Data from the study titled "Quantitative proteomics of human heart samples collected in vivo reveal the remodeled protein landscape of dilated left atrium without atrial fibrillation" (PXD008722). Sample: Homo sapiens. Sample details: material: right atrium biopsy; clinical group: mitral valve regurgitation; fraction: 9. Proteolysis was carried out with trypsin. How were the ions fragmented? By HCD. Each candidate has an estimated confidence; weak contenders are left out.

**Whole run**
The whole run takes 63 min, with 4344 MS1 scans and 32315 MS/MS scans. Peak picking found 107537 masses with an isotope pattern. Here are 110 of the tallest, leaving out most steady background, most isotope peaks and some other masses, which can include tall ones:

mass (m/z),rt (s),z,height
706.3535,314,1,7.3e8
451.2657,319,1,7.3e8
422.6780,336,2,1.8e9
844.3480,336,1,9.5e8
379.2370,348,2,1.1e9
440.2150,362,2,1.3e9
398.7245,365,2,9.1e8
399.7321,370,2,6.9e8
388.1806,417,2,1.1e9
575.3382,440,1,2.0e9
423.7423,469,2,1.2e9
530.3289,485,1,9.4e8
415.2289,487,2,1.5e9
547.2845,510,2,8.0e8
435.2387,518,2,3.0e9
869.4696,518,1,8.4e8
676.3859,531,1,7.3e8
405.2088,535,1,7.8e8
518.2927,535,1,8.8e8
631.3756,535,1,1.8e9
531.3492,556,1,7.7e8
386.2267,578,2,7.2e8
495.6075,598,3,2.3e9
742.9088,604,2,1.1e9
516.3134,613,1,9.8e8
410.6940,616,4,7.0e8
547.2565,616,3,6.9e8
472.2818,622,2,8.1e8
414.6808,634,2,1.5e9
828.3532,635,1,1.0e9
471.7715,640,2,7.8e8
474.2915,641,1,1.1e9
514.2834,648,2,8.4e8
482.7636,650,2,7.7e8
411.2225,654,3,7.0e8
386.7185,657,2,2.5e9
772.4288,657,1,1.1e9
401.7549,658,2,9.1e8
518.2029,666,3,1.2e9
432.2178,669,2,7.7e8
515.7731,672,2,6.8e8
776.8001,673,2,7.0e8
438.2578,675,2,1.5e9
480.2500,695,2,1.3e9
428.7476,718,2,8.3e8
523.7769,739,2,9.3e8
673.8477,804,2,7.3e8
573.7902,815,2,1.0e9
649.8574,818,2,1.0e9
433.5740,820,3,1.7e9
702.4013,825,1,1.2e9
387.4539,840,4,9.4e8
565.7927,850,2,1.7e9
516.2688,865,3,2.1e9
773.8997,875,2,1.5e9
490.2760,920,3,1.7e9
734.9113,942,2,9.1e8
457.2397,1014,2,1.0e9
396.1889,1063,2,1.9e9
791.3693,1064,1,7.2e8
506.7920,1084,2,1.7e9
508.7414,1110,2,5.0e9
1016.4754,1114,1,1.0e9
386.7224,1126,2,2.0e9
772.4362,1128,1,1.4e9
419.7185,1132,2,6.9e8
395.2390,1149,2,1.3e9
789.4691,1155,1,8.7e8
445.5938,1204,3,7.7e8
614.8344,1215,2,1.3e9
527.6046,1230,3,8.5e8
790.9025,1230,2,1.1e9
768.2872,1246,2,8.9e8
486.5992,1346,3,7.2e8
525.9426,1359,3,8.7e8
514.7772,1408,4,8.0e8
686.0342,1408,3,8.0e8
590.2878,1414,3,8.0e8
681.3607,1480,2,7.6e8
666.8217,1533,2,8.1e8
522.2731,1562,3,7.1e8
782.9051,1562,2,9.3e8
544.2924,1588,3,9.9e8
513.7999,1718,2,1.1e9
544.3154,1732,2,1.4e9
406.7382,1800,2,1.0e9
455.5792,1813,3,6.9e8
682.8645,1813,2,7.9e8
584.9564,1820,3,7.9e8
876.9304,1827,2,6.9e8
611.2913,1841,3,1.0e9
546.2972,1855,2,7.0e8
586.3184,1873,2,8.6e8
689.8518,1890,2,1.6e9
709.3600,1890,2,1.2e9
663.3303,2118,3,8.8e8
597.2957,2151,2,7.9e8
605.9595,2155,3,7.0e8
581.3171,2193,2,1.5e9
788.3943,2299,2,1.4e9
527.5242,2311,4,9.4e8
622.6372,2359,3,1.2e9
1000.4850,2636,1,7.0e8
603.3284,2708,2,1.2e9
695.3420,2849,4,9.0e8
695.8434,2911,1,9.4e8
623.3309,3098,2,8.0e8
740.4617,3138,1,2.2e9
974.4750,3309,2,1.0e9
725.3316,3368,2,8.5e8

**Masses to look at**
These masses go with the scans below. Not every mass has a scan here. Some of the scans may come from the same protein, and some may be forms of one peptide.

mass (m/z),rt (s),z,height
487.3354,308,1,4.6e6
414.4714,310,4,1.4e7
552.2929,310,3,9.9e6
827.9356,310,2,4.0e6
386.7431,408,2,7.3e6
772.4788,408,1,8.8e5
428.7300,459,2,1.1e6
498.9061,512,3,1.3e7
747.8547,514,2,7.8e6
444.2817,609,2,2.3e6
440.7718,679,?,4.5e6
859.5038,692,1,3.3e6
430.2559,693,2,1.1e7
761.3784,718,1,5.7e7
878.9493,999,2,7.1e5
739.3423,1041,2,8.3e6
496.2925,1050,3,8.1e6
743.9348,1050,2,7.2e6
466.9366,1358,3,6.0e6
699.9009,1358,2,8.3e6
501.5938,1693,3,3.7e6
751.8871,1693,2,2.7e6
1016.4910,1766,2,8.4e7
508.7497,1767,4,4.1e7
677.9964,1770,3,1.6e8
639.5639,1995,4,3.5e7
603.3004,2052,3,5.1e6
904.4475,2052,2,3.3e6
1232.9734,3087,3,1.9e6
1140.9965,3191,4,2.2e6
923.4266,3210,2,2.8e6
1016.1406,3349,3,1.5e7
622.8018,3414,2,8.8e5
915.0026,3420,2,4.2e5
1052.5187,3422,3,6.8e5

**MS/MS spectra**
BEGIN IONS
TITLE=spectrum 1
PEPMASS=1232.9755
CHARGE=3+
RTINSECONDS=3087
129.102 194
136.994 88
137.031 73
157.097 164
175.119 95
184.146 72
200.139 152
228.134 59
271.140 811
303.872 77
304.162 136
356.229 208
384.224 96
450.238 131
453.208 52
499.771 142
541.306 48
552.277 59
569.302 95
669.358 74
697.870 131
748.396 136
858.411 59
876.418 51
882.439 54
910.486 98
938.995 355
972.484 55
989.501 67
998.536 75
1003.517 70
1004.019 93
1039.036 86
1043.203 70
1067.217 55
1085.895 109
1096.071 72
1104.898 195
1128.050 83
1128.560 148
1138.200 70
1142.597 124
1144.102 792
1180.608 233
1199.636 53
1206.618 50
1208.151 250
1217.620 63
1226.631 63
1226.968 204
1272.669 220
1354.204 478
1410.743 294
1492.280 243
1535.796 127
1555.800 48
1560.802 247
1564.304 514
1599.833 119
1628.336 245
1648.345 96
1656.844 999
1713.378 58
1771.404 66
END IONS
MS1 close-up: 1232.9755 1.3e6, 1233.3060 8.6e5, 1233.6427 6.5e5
Peptide call: GVNIGGAGSYIYEKPLAEGPQVTGPIEVPAARAEER at M+1 (99%)
Labelled peaks:
175.119: y1
304.162: y2
450.238: y8^2
998.536: y9
499.771: y9^2
669.358: y12^2
697.870: y13^2
748.396: y14^2
910.486: y17^2
938.995: y18^2
1003.517: y19^2
1039.036: y20^2
1144.102: y22^2
1208.151: y23^2
1272.669: y24^2
1354.204: y25^2
1410.743: y26^2
1492.280: y27^2
1535.796: y28^2
1564.304: y29^2
1599.833: y30^2
1628.336: y31^2
1656.844: y32^2
1713.378: y33^2
1142.597: y33^3
1180.608: y34^3
157.097: b2
271.140: b3
384.224: b4
569.302: b7
876.418: b10
989.501: b11
882.439: y8-17
1199.636: y23-17^2
1555.800: y29-17^2
1648.345: y32-17^2
552.277: b7-17
858.411: b10-18
972.484: b11-17
129.102: a2
356.229: a4
541.306: a7
1226.631: precursor-18^3
1226.968: precursor-17^3
200.139: int NI-28
228.134: int NI
1004.019: y19^2 M+1

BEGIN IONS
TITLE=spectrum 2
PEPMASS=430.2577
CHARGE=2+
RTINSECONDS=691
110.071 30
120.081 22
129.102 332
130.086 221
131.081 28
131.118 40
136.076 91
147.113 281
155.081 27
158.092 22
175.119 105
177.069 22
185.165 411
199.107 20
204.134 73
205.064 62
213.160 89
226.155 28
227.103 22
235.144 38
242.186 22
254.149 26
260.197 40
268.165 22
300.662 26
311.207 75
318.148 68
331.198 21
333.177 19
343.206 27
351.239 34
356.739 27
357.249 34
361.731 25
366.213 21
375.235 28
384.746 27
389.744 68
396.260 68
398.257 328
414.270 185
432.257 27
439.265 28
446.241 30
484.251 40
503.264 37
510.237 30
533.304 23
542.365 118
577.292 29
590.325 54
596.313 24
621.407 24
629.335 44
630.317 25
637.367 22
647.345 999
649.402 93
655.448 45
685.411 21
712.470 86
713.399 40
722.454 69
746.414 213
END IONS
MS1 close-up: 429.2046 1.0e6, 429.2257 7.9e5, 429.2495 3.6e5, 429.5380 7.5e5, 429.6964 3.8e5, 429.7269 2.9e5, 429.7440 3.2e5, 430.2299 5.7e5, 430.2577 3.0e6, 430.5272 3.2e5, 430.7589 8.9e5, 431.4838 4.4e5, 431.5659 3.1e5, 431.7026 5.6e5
Peptide call: M[Oxidation]GLKGPLK (99%)
Labelled peaks:
147.113: y1
260.197: y2
357.249: y3
414.270: y4
542.365: y5
655.448: y6
712.470: y7
356.739: y7^2
205.064: b2
318.148: b3
446.241: b4
503.264: b5
300.662: b6^2
713.399: b7
129.102: y1-18
130.086: y1-17
242.186: y2-18
396.260: y4-18
254.149: b3-64
439.265: b5-64
649.402: b7-64
177.069: a2
398.257: precursor-64^2
268.165: int GPL

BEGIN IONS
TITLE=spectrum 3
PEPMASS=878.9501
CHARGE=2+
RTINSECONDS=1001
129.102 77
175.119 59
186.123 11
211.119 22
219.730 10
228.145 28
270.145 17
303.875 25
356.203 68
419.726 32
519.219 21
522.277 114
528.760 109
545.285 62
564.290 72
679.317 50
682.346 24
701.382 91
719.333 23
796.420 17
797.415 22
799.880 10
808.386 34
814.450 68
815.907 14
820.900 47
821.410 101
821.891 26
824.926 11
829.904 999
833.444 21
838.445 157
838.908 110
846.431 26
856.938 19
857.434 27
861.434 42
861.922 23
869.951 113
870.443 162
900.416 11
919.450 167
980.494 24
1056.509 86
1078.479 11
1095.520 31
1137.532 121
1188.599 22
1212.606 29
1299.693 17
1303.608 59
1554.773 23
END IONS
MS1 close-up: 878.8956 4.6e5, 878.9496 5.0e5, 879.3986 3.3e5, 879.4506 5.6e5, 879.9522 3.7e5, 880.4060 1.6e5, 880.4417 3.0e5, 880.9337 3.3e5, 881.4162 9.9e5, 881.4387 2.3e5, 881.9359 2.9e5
Peptide call: VTSLGKDW[Dioxidation]HRPC[Carbamidomethyl]LR (40%)
Labelled peaks:
175.119: y1
545.285: y4
838.445: y6
701.382: b7
919.450: b8
1056.509: b9
528.760: b9^2
1212.606: b10
820.900: y13-17^2
270.145: b3-18
519.219: int GKDW[Dioxidation]

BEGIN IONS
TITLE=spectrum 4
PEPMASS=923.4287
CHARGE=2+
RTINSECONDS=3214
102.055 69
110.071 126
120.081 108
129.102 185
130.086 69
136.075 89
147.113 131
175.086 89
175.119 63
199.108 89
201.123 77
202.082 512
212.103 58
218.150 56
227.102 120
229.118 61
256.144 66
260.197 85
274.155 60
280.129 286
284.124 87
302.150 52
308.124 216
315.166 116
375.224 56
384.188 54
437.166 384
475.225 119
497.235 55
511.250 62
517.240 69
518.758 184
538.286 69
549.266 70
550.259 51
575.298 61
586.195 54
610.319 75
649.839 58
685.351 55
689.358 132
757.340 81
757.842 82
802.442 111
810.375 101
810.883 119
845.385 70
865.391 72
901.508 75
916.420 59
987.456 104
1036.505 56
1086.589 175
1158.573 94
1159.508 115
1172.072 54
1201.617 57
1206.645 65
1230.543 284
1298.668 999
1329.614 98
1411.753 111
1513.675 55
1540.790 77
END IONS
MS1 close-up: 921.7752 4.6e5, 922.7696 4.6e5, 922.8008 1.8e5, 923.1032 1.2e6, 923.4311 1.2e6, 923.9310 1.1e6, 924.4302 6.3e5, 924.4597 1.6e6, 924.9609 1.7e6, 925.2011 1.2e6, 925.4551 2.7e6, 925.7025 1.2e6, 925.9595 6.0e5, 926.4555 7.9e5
Peptide call: SNIW[Oxidation]VAGDAAC[Carbamidomethyl]FYDIK (90%)
Labelled peaks:
147.113: y1
260.197: y2
375.224: y3
538.286: y4
685.351: y5
845.385: y6
916.420: y7
987.456: y8
1159.508: y10
1230.543: y11
1329.614: y12
202.082: b2
315.166: b3
517.240: b4
129.102: y1-18
130.086: y1-17
1513.675: y13-18
757.340: y13-18^2
586.195: int C[Carbamidomethyl]FYD
120.081: F immonium
136.075: Y immonium
757.842: y13-18^2 M+1

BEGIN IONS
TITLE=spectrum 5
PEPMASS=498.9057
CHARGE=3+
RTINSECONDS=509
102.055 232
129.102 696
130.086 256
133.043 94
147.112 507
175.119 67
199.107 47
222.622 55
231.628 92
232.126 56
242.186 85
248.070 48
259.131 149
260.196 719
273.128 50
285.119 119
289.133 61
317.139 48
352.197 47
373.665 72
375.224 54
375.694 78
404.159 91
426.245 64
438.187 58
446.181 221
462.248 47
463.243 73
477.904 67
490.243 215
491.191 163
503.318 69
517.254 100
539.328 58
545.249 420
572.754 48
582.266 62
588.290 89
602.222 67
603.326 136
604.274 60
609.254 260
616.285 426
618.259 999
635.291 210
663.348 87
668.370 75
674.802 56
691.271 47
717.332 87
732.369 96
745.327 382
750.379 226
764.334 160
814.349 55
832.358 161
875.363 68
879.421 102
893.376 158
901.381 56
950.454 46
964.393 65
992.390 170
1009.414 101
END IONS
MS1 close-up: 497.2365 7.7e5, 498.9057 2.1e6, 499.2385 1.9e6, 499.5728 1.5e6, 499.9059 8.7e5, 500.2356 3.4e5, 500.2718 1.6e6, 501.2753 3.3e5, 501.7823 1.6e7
Peptide call: C[Carbamidomethyl]REVAESC[Carbamidomethyl]KDIK (99%)
Labelled peaks:
147.112: y1
260.196: y2
375.224: y3
503.318: y4
663.348: y5
750.379: y6
375.694: y6^2
879.421: y7
950.454: y8
317.139: b2
446.181: b3
545.249: b4
273.128: b4^2
616.285: b5
745.327: b6
832.358: b7
992.390: b8
618.259: b10^2
674.802: b11^2
129.102: y1-18
130.086: y1-17
242.186: y2-18
732.369: y6-18
814.349: b7-18
609.254: b10-18^2
133.043: a1
517.254: a4
588.290: a5
717.332: a6
964.393: a8
248.070: int SC[Carbamidomethyl]
289.133: int C[Carbamidomethyl]K
404.159: int C[Carbamidomethyl]KD
491.191: int SC[Carbamidomethyl]KD
102.055: E immonium

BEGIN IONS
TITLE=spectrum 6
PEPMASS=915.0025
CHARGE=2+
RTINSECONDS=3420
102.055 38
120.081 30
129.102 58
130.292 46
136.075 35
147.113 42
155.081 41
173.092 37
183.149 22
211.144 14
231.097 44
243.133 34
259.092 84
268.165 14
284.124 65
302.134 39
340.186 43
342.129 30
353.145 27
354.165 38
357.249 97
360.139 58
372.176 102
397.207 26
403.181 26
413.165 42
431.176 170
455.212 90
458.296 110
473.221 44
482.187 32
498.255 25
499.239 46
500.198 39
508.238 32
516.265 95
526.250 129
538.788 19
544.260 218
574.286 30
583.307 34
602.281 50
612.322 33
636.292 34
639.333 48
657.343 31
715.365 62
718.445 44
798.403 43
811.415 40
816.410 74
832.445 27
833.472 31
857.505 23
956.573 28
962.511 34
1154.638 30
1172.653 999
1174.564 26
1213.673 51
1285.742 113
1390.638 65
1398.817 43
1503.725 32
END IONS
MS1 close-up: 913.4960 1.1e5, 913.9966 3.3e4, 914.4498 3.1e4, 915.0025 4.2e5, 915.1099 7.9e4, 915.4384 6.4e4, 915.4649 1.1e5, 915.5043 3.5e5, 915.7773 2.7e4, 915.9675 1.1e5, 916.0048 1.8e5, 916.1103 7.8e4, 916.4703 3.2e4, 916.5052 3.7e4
Peptide call: ATQ[Deamidated]ELIPIEDFITPLK (99%)
Labelled peaks:
147.113: y1
357.249: y3
458.296: y4
718.445: y6
833.472: y7
962.511: y8
1172.653: y10
1285.742: y11
1398.817: y12
173.092: b2
302.134: b3
431.176: b4
544.260: b5
657.343: b6
129.102: y1-18
1154.638: y10-18
155.081: b2-18
284.124: b3-18
413.165: b4-18
526.250: b5-18
639.333: b6-18
403.181: a4
516.265: a5
183.149: int IP-28
211.144: int IP
231.097: int TQ[Deamidated]
243.133: int EL
259.092: int Q[Deamidated]E
340.186: int PIE
342.129: int TQ[Deamidated]E-18
354.165: int Q[Deamidated]EL-18
360.139: int TQ[Deamidated]E
372.176: int Q[Deamidated]EL
455.212: int PIED
473.221: int TQ[Deamidated]EL
602.281: int PIEDF
715.365: int PIEDFI
102.055: E immonium
120.081: F immonium

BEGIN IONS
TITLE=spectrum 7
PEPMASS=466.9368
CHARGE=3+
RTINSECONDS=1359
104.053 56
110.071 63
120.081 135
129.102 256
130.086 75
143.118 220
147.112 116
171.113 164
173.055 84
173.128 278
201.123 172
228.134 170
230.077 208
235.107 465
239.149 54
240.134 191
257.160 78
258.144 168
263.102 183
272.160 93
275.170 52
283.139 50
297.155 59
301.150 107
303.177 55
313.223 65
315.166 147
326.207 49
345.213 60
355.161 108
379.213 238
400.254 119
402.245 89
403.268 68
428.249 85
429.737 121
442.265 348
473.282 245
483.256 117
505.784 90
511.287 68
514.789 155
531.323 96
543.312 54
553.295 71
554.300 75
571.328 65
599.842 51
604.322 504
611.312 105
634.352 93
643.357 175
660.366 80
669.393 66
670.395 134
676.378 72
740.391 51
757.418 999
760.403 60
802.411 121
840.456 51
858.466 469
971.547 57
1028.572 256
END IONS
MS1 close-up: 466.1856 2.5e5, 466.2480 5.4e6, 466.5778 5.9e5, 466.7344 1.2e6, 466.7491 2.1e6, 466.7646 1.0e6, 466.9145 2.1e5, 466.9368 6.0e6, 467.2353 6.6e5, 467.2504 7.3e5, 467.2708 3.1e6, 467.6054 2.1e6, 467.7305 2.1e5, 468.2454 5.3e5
Peptide call: ISGLGLTPEQKQK (99%)
Labelled peaks:
147.112: y1
275.170: y2
403.268: y3
531.323: y4
660.366: y5
757.418: y6
379.213: y6^2
858.466: y7
429.737: y7^2
971.547: y8
1028.572: y9
514.789: y9^2
571.328: y10^2
599.842: y11^2
643.357: y12^2
201.123: b2
258.144: b3
428.249: b5
129.102: y1-18
130.086: y1-17
257.160: y2-18
740.391: y6-17
840.456: y7-18
505.784: y9-18^2
634.352: y12-18^2
240.134: b3-18
554.300: b11-17^2
173.128: a2
400.254: a5
143.118: int GL-28
171.113: int GL
228.134: int GLG
272.160: int GLT
315.166: int SGLG
355.161: int PEQ
483.256: int PEQK
611.312: int PEQKQ

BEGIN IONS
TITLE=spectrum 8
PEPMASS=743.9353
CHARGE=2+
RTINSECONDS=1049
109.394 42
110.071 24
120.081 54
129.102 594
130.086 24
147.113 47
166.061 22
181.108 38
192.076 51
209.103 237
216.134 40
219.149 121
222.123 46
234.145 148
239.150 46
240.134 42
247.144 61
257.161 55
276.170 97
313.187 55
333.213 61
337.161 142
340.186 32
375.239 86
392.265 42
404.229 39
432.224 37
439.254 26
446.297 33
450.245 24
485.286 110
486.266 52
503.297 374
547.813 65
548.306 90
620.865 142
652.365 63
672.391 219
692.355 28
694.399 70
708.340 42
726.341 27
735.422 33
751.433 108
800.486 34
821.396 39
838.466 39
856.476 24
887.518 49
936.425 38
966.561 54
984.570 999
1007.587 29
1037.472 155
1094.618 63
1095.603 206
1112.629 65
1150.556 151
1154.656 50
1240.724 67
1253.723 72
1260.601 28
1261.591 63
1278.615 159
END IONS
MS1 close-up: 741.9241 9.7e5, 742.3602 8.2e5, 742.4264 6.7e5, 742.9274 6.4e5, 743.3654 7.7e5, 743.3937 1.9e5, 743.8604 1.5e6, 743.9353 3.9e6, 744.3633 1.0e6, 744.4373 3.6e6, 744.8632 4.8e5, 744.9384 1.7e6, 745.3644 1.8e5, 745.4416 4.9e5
Peptide call: VFKQPSKPEIVSK (99%)
Labelled peaks:
147.113: y1
234.145: y2
333.213: y3
446.297: y4
672.391: y6
800.486: y7
887.518: y8
984.570: y9
1112.629: y10
1240.724: y11
620.865: y11^2
694.399: y12^2
247.144: b2
375.239: b3
503.297: b4
1154.656: b10
1253.723: b11
129.102: y1-18
130.086: y1-17
216.134: y2-18
966.561: y9-18
1094.618: y10-18
1095.603: y10-17
547.813: y10-18^2
548.306: y10-17^2
485.286: b4-18
486.266: b4-17
219.149: a2
735.422: precursor-17^2
257.161: int KQ
276.170: int FK
313.187: int PSK
340.186: int PEI
404.229: int FKQ
439.254: int PEIV
652.365: int PSKPEI
120.081: F immonium

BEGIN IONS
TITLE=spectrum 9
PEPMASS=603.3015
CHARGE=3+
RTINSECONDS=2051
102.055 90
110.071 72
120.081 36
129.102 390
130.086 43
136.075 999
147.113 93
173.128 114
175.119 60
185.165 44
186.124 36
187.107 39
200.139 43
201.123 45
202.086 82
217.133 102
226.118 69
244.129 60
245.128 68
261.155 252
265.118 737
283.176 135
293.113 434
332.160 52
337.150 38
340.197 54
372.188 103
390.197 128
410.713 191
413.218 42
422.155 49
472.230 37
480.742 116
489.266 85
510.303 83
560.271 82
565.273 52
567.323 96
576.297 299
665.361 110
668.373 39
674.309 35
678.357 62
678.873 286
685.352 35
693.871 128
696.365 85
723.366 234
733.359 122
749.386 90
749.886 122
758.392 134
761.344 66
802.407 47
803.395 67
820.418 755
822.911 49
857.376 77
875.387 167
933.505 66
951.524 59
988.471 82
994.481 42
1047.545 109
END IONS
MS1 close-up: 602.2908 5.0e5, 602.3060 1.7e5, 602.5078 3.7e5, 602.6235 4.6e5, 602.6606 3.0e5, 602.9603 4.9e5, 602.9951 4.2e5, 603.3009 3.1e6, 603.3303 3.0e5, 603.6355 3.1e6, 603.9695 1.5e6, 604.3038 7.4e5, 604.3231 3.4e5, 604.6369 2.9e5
Peptide call: YEEGPGKNLPFSVENK (99%)
Labelled peaks:
147.113: y1
261.155: y2
390.197: y3
489.266: y4
576.297: y5
723.366: y6
820.418: y7
410.713: y7^2
933.505: y8
1047.545: y9
665.361: y12^2
693.871: y13^2
758.392: y14^2
822.911: y15^2
293.113: b2
422.155: b3
761.344: b7
875.387: b8
988.471: b9
129.102: y1-18
130.086: y1-17
244.129: y2-17
372.188: y3-18
802.407: y7-18
803.395: y7-17
685.352: y13-17^2
749.386: y14-18^2
749.886: y14-17^2
857.376: b8-18
265.118: a2
186.124: int GK
187.107: int SV
217.133: int PF-28
245.128: int PF
283.176: int PGK
332.160: int PFS
340.197: int GPGK
510.303: int PGKNL
560.271: int PFSVE
674.309: int PFSVEN
102.055: E immonium
120.081: F immonium
136.075: Y immonium

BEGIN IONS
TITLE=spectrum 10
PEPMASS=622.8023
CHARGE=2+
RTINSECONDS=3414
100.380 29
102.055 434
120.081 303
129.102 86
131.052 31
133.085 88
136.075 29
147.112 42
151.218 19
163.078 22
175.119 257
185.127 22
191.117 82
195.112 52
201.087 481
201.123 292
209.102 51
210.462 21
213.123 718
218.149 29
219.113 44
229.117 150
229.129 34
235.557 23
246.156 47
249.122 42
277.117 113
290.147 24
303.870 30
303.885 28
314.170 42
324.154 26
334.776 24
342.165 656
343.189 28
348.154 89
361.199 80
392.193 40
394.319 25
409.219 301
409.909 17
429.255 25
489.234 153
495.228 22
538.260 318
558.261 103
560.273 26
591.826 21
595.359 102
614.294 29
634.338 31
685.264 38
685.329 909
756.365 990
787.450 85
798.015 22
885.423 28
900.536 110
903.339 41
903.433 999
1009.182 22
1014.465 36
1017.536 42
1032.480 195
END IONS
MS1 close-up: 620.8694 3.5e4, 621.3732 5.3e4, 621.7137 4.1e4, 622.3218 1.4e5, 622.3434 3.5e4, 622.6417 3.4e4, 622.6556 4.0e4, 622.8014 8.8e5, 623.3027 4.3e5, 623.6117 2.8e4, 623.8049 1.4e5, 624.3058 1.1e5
Peptide call: [Formyl]-IAEFAFEYAR (85%)
Labelled peaks:
175.119: y1
246.156: y2
409.219: y3
538.260: y4
685.329: y5
756.365: y6
903.433: y7
1032.480: y8
213.123: b2
342.165: b3
489.234: b4
560.273: b5
229.129: y2-17
392.193: y3-17
885.423: y7-18
1014.465: y8-18
195.112: b2-18
324.154: b3-18
185.127: a2
314.170: a3
191.117: int FA-28
201.087: int AE
219.113: int FA
249.122: int EF-28
277.117: int EF
348.154: int AEF
102.055: E immonium
120.081: F immonium
136.075: Y immonium

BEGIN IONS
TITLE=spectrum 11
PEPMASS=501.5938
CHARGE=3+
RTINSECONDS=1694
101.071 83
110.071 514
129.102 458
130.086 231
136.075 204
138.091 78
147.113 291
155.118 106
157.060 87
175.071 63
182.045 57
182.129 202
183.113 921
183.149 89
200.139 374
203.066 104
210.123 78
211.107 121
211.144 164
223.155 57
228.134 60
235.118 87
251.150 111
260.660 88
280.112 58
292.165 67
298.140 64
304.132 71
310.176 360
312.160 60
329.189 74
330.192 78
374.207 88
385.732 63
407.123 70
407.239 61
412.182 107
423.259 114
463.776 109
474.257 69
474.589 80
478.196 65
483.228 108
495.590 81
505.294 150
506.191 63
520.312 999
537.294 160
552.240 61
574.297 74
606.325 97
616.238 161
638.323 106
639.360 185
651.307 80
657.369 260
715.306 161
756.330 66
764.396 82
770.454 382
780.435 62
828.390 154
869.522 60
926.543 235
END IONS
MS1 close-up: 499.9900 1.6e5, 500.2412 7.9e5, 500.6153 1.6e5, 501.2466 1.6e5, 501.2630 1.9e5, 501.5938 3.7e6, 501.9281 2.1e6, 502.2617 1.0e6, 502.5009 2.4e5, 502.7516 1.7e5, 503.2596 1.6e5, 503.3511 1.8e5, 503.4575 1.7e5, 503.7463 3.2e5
Peptide call: QVSDM[Oxidation]GVIHPLYK (99%)
Labelled peaks:
147.113: y1
310.176: y2
423.259: y3
520.312: y4
260.660: y4^2
657.369: y5
329.189: y5^2
770.454: y6
385.732: y6^2
869.522: y7
926.543: y8
463.776: y8^2
537.294: y9^2
638.323: y11^2
228.134: b2
129.102: y1-18
130.086: y1-17
292.165: y2-18
505.294: y9-64^2
606.325: y11-64^2
210.123: b2-18
211.107: b2-17
298.140: b3-17
412.182: b4-18
616.238: b6-18
715.306: b7-18
828.390: b8-18
483.228: b9-18^2
101.071: a1
200.139: a2
495.590: precursor-18^3
175.071: int SD-28
183.149: int PL-28
203.066: int SD
211.144: int PL
223.155: int IH-28
235.118: int HP
251.150: int IH
304.132: int M[Oxidation]GV
374.207: int PLY
407.123: int SDM[Oxidation]G
407.239: int GVIH
110.071: H immonium
136.075: Y immonium

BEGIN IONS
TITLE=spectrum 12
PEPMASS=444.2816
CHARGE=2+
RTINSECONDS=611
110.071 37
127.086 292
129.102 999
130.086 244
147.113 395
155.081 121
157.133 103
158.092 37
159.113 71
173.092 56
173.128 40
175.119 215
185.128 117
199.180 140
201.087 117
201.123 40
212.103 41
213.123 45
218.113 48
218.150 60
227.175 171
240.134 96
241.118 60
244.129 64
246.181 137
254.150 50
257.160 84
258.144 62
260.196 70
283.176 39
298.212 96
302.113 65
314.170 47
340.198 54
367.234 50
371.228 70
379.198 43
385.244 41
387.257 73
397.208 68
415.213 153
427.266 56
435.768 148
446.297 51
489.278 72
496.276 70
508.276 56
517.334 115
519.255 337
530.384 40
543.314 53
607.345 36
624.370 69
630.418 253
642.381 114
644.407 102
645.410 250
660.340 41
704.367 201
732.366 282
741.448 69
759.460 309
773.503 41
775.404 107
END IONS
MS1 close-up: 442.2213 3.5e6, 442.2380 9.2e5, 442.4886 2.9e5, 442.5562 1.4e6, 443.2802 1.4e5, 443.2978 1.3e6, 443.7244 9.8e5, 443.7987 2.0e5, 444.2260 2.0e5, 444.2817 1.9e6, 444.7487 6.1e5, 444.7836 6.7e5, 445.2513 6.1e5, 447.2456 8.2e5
Peptide call: KEISVAIK (95%)
Labelled peaks:
147.113: y1
260.196: y2
517.334: y5
630.418: y6
759.460: y7
258.144: b2
371.228: b3
741.448: b7
129.102: y1-18
130.086: y1-17
240.134: b2-18
241.118: b2-17
435.768: precursor-17^2

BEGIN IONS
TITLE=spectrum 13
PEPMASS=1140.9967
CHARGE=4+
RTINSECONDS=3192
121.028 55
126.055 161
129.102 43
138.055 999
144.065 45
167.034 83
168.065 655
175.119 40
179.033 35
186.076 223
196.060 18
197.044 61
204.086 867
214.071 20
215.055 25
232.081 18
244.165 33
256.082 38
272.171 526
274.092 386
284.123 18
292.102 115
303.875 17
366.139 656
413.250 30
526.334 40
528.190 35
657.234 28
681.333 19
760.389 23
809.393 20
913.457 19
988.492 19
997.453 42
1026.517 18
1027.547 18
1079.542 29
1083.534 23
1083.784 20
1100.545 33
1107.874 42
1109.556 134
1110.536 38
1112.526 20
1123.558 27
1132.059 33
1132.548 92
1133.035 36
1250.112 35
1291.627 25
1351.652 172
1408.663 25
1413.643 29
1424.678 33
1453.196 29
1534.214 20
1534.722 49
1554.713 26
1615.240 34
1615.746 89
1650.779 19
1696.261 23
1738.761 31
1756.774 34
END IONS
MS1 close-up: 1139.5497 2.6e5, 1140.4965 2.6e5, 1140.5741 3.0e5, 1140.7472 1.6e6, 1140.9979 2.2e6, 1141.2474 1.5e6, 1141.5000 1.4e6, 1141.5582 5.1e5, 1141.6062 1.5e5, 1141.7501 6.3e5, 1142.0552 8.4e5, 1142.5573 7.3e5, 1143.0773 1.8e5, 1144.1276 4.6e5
Peptide call: LSVENN[Glycan:HexNAc4Hex5Fuc1NeuAc1]KTSITSDIGMQFFDPR at M+2 (90%)
Labelled peaks:
175.119: y1
272.171: y2
681.333: y5
809.393: y6
997.453: y8
1110.536: y9
1413.643: y12
138.055: HexNAc fragment oxonium
144.065: HexNAc fragment oxonium
168.065: HexNAc-2H2O oxonium
186.076: HexNAc-H2O oxonium
204.086: HexNAc oxonium
274.092: NeuAc-H2O oxonium
292.102: NeuAc oxonium
366.139: HexHexNAc oxonium
528.190: Hex2HexNAc oxonium
657.234: HexHexNAcNeuAc oxonium
1250.112: Y0^2
1351.652: Y1^2
1424.678: Y1+Fuc^2
1453.196: Y2^2
1534.214: Y3^2
1615.240: Y4^2
1696.261: Y5^2
1534.722: Y3^2 M+1
1615.746: Y4^2 M+1

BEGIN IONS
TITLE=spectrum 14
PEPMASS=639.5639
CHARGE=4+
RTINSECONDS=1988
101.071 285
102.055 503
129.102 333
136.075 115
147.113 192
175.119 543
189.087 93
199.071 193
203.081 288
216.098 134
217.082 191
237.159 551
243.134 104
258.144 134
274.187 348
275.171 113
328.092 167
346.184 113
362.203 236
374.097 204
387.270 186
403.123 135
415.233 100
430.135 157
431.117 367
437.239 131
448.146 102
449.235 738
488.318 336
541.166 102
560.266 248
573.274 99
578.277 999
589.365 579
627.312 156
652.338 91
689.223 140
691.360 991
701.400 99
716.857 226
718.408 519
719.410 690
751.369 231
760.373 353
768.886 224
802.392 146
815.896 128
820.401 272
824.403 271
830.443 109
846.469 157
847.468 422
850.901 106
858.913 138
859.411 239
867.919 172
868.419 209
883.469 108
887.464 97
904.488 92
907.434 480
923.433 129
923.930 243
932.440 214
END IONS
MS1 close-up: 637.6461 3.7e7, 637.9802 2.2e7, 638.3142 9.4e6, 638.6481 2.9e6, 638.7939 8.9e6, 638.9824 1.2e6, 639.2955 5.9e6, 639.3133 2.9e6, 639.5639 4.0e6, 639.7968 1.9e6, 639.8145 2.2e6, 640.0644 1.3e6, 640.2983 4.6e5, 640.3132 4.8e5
Peptide call: not identified

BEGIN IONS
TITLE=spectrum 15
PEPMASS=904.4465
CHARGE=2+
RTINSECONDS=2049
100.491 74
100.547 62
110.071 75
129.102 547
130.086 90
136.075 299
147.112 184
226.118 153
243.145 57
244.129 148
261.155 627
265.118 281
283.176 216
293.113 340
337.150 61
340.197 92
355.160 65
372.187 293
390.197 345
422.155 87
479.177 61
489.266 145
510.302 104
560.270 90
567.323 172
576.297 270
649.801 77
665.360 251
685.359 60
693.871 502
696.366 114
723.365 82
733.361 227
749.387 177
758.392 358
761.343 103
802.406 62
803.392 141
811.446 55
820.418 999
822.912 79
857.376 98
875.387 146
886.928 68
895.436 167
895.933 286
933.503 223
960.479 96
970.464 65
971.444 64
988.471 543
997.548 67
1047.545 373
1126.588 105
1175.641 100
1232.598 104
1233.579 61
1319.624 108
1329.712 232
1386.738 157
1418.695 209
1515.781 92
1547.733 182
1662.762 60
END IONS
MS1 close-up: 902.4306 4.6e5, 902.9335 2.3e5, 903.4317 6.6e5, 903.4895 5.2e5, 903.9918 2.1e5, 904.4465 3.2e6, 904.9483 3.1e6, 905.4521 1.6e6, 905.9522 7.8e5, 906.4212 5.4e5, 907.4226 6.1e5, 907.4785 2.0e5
Same neutral mass as scan 9, at another charge and at about the same time. Shared peaks include scan 9's y6, y7, y8, y9, y12^2, y13^2, y14^2 and y15^2.
Peptide call: YEEGPGKNLPFSVENK (99%)
Labelled peaks:
147.112: y1
261.155: y2
390.197: y3
489.266: y4
576.297: y5
723.365: y6
820.418: y7
933.503: y8
1047.545: y9
1175.641: y10
1329.712: y12
665.360: y12^2
1386.738: y13
693.871: y13^2
1515.781: y14
758.392: y14^2
822.912: y15^2
293.113: b2
422.155: b3
479.177: b4
761.343: b7
875.387: b8
988.471: b9
1232.598: b11
1319.624: b12
1418.695: b13
1547.733: b14
129.102: y1-18
130.086: y1-17
243.145: y2-18
244.129: y2-17
372.187: y3-18
802.406: y7-18
803.392: y7-17
685.359: y13-17^2
749.387: y14-18^2
857.376: b8-18
970.464: b9-18
971.444: b9-17
265.118: a2
960.479: a9
895.436: precursor-18^2
895.933: precursor-17^2
283.176: int PGK
340.197: int GPGK
510.302: int PGKNL
560.270: int PFSVE
136.075: Y immonium

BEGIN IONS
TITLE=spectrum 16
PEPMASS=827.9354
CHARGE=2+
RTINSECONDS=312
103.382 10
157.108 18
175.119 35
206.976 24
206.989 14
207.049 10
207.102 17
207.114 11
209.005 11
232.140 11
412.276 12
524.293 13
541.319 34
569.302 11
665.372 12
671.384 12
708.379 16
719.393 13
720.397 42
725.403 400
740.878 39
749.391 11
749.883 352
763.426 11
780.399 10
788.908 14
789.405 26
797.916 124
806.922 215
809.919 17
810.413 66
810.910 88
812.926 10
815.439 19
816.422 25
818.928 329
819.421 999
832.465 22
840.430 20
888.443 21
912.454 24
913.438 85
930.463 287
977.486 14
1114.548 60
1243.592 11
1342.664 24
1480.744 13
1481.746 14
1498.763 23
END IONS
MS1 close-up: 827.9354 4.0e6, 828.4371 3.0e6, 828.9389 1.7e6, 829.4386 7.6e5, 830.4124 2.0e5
Peptide call: RRVEHHDHAVVSGR (99%)
Labelled peaks:
175.119: y1
232.140: y2
725.403: y7
840.430: y8
977.486: y9
1114.548: y10
1243.592: y11
1342.664: y12
1498.763: y13
749.883: y13^2
412.276: b3
541.319: b4
815.439: b6
930.463: b7
1480.744: b13
740.878: b13^2
157.108: y1-18
708.379: y7-17
1481.746: y13-17
524.293: b4-17
912.454: b7-18
913.438: b7-17
818.928: precursor-18^2
819.421: precursor-17^2

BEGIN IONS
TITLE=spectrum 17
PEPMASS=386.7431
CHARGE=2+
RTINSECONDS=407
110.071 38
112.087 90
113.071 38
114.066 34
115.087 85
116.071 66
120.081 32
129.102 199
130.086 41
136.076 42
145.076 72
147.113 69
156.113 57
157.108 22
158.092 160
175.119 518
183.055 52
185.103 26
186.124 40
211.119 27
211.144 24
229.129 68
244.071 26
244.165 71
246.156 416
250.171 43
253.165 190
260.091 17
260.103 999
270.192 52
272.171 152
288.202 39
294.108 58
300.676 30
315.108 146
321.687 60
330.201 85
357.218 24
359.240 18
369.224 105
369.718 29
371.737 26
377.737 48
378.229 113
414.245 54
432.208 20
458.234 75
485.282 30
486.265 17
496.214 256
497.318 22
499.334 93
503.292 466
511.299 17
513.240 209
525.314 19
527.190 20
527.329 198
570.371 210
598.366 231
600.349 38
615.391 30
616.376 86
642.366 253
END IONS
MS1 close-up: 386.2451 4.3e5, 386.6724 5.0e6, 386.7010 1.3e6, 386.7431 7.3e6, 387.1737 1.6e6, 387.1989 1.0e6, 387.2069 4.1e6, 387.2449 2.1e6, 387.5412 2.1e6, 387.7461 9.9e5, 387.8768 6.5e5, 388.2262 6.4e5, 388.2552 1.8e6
Peptide call: IRGSLAR (98%)
Labelled peaks:
175.119: y1
246.156: y2
359.240: y3
503.292: y5
330.201: y6^2
270.192: b2
414.245: b4
527.329: b5
598.366: b6
157.108: y1-18
158.092: y1-17
229.129: y2-17
485.282: y5-18
486.265: y5-17
642.366: y6-17
321.687: y6-17^2
253.165: b2-17
499.334: a5
570.371: a6
377.737: precursor-18^2
378.229: precursor-17^2
112.087: R-17 immonium

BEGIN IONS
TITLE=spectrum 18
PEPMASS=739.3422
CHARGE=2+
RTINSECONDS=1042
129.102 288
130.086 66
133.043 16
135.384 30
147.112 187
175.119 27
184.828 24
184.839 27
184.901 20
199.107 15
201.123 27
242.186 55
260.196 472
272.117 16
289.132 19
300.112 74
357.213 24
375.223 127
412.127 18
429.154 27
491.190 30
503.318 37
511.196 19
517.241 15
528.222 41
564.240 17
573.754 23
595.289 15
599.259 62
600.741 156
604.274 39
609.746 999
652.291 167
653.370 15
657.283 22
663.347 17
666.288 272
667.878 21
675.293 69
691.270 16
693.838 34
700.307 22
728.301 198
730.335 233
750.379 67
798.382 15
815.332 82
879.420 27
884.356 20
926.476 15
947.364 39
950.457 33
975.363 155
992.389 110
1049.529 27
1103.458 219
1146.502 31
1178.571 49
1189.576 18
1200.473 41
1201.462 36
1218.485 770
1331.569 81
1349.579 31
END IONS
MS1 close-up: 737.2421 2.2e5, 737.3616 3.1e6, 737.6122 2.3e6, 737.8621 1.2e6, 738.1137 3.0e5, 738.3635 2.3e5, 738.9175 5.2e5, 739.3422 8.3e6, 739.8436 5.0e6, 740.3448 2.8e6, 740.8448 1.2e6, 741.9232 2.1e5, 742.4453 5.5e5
Against scan 5, this peptide measures about 17.03 Da lighter. Shared peaks include that scan's y1, y2, y3, y4, y5, y6, y7 and y8. Shifted by that mass: scan 5's b2 to 300.112, b3 to 429.154, b4 to 528.222, b5 to 599.259, b6 to 728.301.
Peptide call: C[Pyro-carbamidomethyl]REVAESC[Carbamidomethyl]KDIK (75%)
Labelled peaks:
147.112: y1
260.196: y2
375.223: y3
503.318: y4
663.347: y5
750.379: y6
879.420: y7
950.457: y8
1049.529: y9
1178.571: y10
300.112: b2
429.154: b3
528.222: b4
599.259: b5
728.301: b6
815.332: b7
975.363: b8
1103.458: b9
1218.485: b10
609.746: b10^2
1331.569: b11
666.288: b11^2
129.102: y1-18
130.086: y1-17
242.186: y2-18
357.213: y3-18
412.127: b3-17
511.196: b4-17
1200.473: b10-18
1201.462: b10-17
600.741: b10-18^2
657.283: b11-18^2
272.117: a2
700.307: a6
947.364: a8
730.335: precursor-18^2
289.132: int C[Carbamidomethyl]K
491.190: int SC[Carbamidomethyl]KD
517.241: int C[Carbamidomethyl]KDI
133.043: C(cam) immonium

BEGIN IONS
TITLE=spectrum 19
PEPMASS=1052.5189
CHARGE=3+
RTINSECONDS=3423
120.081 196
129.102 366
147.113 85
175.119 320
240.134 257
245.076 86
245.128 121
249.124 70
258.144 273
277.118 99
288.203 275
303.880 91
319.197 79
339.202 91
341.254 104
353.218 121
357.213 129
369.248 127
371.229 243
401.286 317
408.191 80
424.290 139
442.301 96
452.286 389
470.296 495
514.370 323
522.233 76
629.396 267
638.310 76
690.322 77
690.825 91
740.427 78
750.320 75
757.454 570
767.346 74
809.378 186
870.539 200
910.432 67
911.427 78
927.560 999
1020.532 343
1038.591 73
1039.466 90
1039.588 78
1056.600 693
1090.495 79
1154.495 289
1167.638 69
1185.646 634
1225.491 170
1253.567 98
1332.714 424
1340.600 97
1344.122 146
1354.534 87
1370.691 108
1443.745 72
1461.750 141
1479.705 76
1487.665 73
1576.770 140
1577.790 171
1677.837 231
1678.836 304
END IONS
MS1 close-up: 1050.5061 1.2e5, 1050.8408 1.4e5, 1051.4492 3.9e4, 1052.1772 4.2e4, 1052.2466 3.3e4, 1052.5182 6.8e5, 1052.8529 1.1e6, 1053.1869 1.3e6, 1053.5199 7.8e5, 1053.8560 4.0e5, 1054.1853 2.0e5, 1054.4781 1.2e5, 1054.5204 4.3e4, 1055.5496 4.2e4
Peptide call: EKIVPFYNGGNC[Carbamidomethyl]VTDEFEEGIQDIILR (99%)
Labelled peaks:
175.119: y1
288.203: y2
401.286: y3
514.370: y4
629.396: y5
757.454: y6
870.539: y7
927.560: y8
1056.600: y9
1185.646: y10
1332.714: y11
1461.750: y12
1576.770: y13
1677.837: y14
258.144: b2
371.229: b3
470.296: b4
690.322: b12^2
740.427: y6-17
1038.591: y9-18
1167.638: y10-18
1443.745: y12-18
240.134: b2-18
353.218: b3-18
452.286: b4-18
442.301: a4
245.076: int DE
245.128: int PF
249.124: int EF-28
277.118: int EF
341.254: int KIV
408.191: int PFY
522.233: int PFYN
120.081: F immonium
690.825: b12^2 M+1
1039.588: y9-18 M+1
1678.836: y14 M+1

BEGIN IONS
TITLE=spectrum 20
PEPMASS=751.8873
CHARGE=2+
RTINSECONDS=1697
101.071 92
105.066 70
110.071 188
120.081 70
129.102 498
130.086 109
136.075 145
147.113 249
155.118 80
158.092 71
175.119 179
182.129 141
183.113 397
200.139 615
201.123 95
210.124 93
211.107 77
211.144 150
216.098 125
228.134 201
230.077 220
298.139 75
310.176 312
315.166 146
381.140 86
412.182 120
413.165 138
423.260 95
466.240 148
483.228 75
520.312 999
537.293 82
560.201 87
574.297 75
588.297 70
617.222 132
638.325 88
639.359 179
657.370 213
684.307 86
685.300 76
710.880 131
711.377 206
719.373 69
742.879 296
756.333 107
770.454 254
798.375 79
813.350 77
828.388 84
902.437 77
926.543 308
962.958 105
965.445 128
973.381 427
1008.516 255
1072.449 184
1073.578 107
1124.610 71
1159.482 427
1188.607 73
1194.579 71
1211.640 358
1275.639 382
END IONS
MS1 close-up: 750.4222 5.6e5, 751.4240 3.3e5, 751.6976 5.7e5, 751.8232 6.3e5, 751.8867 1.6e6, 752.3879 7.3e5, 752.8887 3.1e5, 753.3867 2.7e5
The same neutral mass as scan 11, in a different charge state and at about the same time. Recurring here: scan 11's y2, y3, y4, y5, y6, y8, y9^2 and y11^2.
Peptide call: QVSDM[Oxidation]GVIHPLYK (99%)
Labelled peaks:
147.113: y1
310.176: y2
423.260: y3
520.312: y4
657.370: y5
770.454: y6
926.543: y8
1073.578: y9
537.293: y9^2
1188.607: y10
1275.639: y11
638.325: y11^2
228.134: b2
315.166: b3
129.102: y1-18
130.086: y1-17
1124.610: y10-64
1211.640: y11-64
210.124: b2-18
211.107: b2-17
298.139: b3-17
412.182: b4-18
413.165: b4-17
560.201: b5-17
617.222: b6-17
828.388: b8-18
965.445: b9-18
483.228: b9-18^2
588.297: b11-18^2
101.071: a1
200.139: a2
742.879: precursor-18^2
211.144: int PL
110.071: H immonium
136.075: Y immonium

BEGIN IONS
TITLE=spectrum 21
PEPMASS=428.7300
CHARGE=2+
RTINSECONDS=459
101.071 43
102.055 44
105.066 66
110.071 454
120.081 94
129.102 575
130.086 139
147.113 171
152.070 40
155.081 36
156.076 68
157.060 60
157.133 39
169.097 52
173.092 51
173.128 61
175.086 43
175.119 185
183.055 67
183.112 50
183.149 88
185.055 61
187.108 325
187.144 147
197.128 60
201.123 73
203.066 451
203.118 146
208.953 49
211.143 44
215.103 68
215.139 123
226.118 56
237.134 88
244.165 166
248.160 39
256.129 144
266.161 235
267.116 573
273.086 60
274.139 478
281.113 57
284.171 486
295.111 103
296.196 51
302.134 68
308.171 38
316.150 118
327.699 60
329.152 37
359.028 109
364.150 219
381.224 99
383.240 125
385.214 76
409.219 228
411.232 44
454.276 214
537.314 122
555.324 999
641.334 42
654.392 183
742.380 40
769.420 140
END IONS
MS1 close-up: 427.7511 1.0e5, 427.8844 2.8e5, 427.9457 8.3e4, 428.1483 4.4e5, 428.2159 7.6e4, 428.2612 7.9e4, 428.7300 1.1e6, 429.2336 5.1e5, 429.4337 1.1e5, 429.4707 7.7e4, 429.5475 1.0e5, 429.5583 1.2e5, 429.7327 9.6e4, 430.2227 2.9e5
Peptide call: SN[Deamidated]VTAVHK (99%)
Labelled peaks:
147.113: y1
284.171: y2
383.240: y3
454.276: y4
555.324: y5
654.392: y6
327.699: y6^2
769.420: y7
385.214: y7^2
203.066: b2
302.134: b3
129.102: y1-18
130.086: y1-17
266.161: y2-18
537.314: y5-18
185.055: b2-18
274.139: a3
155.081: int TA-18
173.092: int TA
173.128: int VT-28
183.112: int VT-18
187.108: int N[Deamidated]V-28
201.123: int VT
215.103: int N[Deamidated]V
237.134: int VH
308.171: int AVH
316.150: int N[Deamidated]VT
409.219: int TAVH
110.071: H immonium

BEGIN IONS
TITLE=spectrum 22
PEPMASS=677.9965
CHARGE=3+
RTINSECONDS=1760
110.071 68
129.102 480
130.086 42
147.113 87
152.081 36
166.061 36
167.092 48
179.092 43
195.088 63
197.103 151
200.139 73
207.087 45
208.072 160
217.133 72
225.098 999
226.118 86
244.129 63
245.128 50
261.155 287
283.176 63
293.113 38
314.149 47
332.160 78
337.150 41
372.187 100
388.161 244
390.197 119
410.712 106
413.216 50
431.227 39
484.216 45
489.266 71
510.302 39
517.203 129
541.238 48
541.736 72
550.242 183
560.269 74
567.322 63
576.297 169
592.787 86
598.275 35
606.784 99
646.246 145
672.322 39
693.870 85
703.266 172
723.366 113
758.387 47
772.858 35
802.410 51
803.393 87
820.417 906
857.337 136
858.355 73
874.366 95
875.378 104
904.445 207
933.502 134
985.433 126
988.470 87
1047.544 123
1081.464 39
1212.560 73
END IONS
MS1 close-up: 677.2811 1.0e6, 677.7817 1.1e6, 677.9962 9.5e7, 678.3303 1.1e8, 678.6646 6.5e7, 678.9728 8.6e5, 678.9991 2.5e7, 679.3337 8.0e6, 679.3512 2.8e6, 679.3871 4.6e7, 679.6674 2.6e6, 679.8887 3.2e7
Relative to scan 9, this peptide measures about 224.09 Da heavier. Recurring here: that scan's y5, y6, y7, y7^2, y8, y9, y13^2 and y14^2. Moved by the same mass: scan 9's b2 to 517.203 (b4 here), b3 to 646.246 (b5 here), b7 to 985.433 (b9 here), b9 to 1212.560 (b11 here).
Peptide call: SHYEEGPGKNLPFSVENK (99%)
Labelled peaks:
147.113: y1
261.155: y2
390.197: y3
489.266: y4
576.297: y5
723.366: y6
820.417: y7
410.712: y7^2
933.502: y8
1047.544: y9
693.870: y13^2
758.387: y14^2
904.445: y16^2
225.098: b2
388.161: b3
517.203: b4
646.246: b5
703.266: b6
857.337: b8
985.433: b9
550.242: b10^2
1212.560: b11
606.784: b11^2
129.102: y1-18
130.086: y1-17
244.129: y2-17
372.187: y3-18
802.410: y7-18
803.393: y7-17
207.087: b2-18
484.216: b9-18^2
1081.464: b10-18
541.238: b10-18^2
598.275: b11-17^2
197.103: a2
672.322: precursor-17^3
217.133: int PF-28
245.128: int PF
283.176: int PGK
293.113: int YE
314.149: int PFS-18
332.160: int PFS
431.227: int PFSV
510.302: int PGKNL
560.269: int PFSVE
110.071: H immonium

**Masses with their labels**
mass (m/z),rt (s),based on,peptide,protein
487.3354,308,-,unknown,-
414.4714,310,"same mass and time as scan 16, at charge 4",RRVEHHDHAVVSGR,AIFM1
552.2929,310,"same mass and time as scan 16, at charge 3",RRVEHHDHAVVSGR,AIFM1
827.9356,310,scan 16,RRVEHHDHAVVSGR,AIFM1
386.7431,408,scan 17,IRGSLAR,RPS25
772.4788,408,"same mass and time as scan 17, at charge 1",IRGSLAR,RPS25
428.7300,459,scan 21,SN[Deamidated]VTAVHK,IDH3A
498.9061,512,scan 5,C[Carbamidomethyl]REVAESC[Carbamidomethyl]KDIK,IDH3A
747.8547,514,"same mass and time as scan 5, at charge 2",C[Carbamidomethyl]REVAESC[Carbamidomethyl]KDIK,IDH3A
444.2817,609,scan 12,KEISVAIK,EPHA3
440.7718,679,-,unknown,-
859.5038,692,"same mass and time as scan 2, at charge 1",M[Oxidation]GLKGPLK,IDH3A
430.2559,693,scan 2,M[Oxidation]GLKGPLK,IDH3A
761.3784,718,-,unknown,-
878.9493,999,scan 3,VTSLGKDW[Dioxidation]HRPC[Carbamidomethyl]LR (only a guess),"CRIP2, if the peptide is right"
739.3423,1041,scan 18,C[Pyro-carbamidomethyl]REVAESC[Carbamidomethyl]KDIK (uncertain),"IDH3A, if the peptide is right"
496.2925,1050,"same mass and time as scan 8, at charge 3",VFKQPSKPEIVSK,ALCAM
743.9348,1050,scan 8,VFKQPSKPEIVSK,ALCAM
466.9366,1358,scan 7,ISGLGLTPEQKQK,AIFM1
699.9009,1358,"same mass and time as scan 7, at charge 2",ISGLGLTPEQKQK,AIFM1
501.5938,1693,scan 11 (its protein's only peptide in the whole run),QVSDM[Oxidation]GVIHPLYK,SGCB (rests on one peptide)
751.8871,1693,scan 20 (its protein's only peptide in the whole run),QVSDM[Oxidation]GVIHPLYK,SGCB (rests on one peptide)
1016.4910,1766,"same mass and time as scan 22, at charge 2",SHYEEGPGKNLPFSVENK,COX7C
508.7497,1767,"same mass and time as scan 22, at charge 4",SHYEEGPGKNLPFSVENK,COX7C
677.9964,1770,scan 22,SHYEEGPGKNLPFSVENK,COX7C
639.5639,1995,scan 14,unknown,-
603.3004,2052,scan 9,YEEGPGKNLPFSVENK,COX7C
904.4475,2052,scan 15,YEEGPGKNLPFSVENK,COX7C
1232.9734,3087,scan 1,GVNIGGAGSYIYEKPLAEGPQVTGPIEVPAARAEER at M+1,CRIP2
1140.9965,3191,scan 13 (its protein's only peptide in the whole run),LSVENN[Glycan:HexNAc4Hex5Fuc1NeuAc1]KTSITSDIGMQFFDPR at M+2,SGCB (rests on one peptide)
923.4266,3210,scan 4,SNIW[Oxidation]VAGDAAC[Carbamidomethyl]FYDIK,AIFM1
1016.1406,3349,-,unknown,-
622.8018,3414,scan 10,[Formyl]-IAEFAFEYAR,IDH3A
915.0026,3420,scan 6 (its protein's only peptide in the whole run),ATQ[Deamidated]ELIPIEDFITPLK,MRPL40 (rests on one peptide)
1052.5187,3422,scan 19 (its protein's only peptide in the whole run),EKIVPFYNGGNC[Carbamidomethyl]VTDEFEEGIQDIILR,BAG5 (rests on one peptide)

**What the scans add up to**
- Scans 2, 5, 10 and 21: 4 peptides of Isocitrate dehydrogenase [NAD] subunit alpha, mitochondrial (IDH3A, P50213). These scans cover residues 93-100, 179-188, 193-200 and 215-226 of its 366 residues. Scan 18 may belong here too.
- Scans 4, 7 and 16: 3 peptides of Apoptosis-inducing factor 1, mitochondrial (AIFM1, O95831). These scans cover residues 99-111, 431-446 and 450-463 of its 613 residues.
- Scans 9, 15 and 22: 2 peptides of Cytochrome c oxidase subunit 7C, mitochondrial (COX7C, P15954). These scans cover residues 17-34 of its 63 residues.
- Scans 11, 13 and 20: 2 peptides of Beta-sarcoglycan (SGCB, Q16585). These scans cover residues 112-124 and 153-174 of its 318 residues.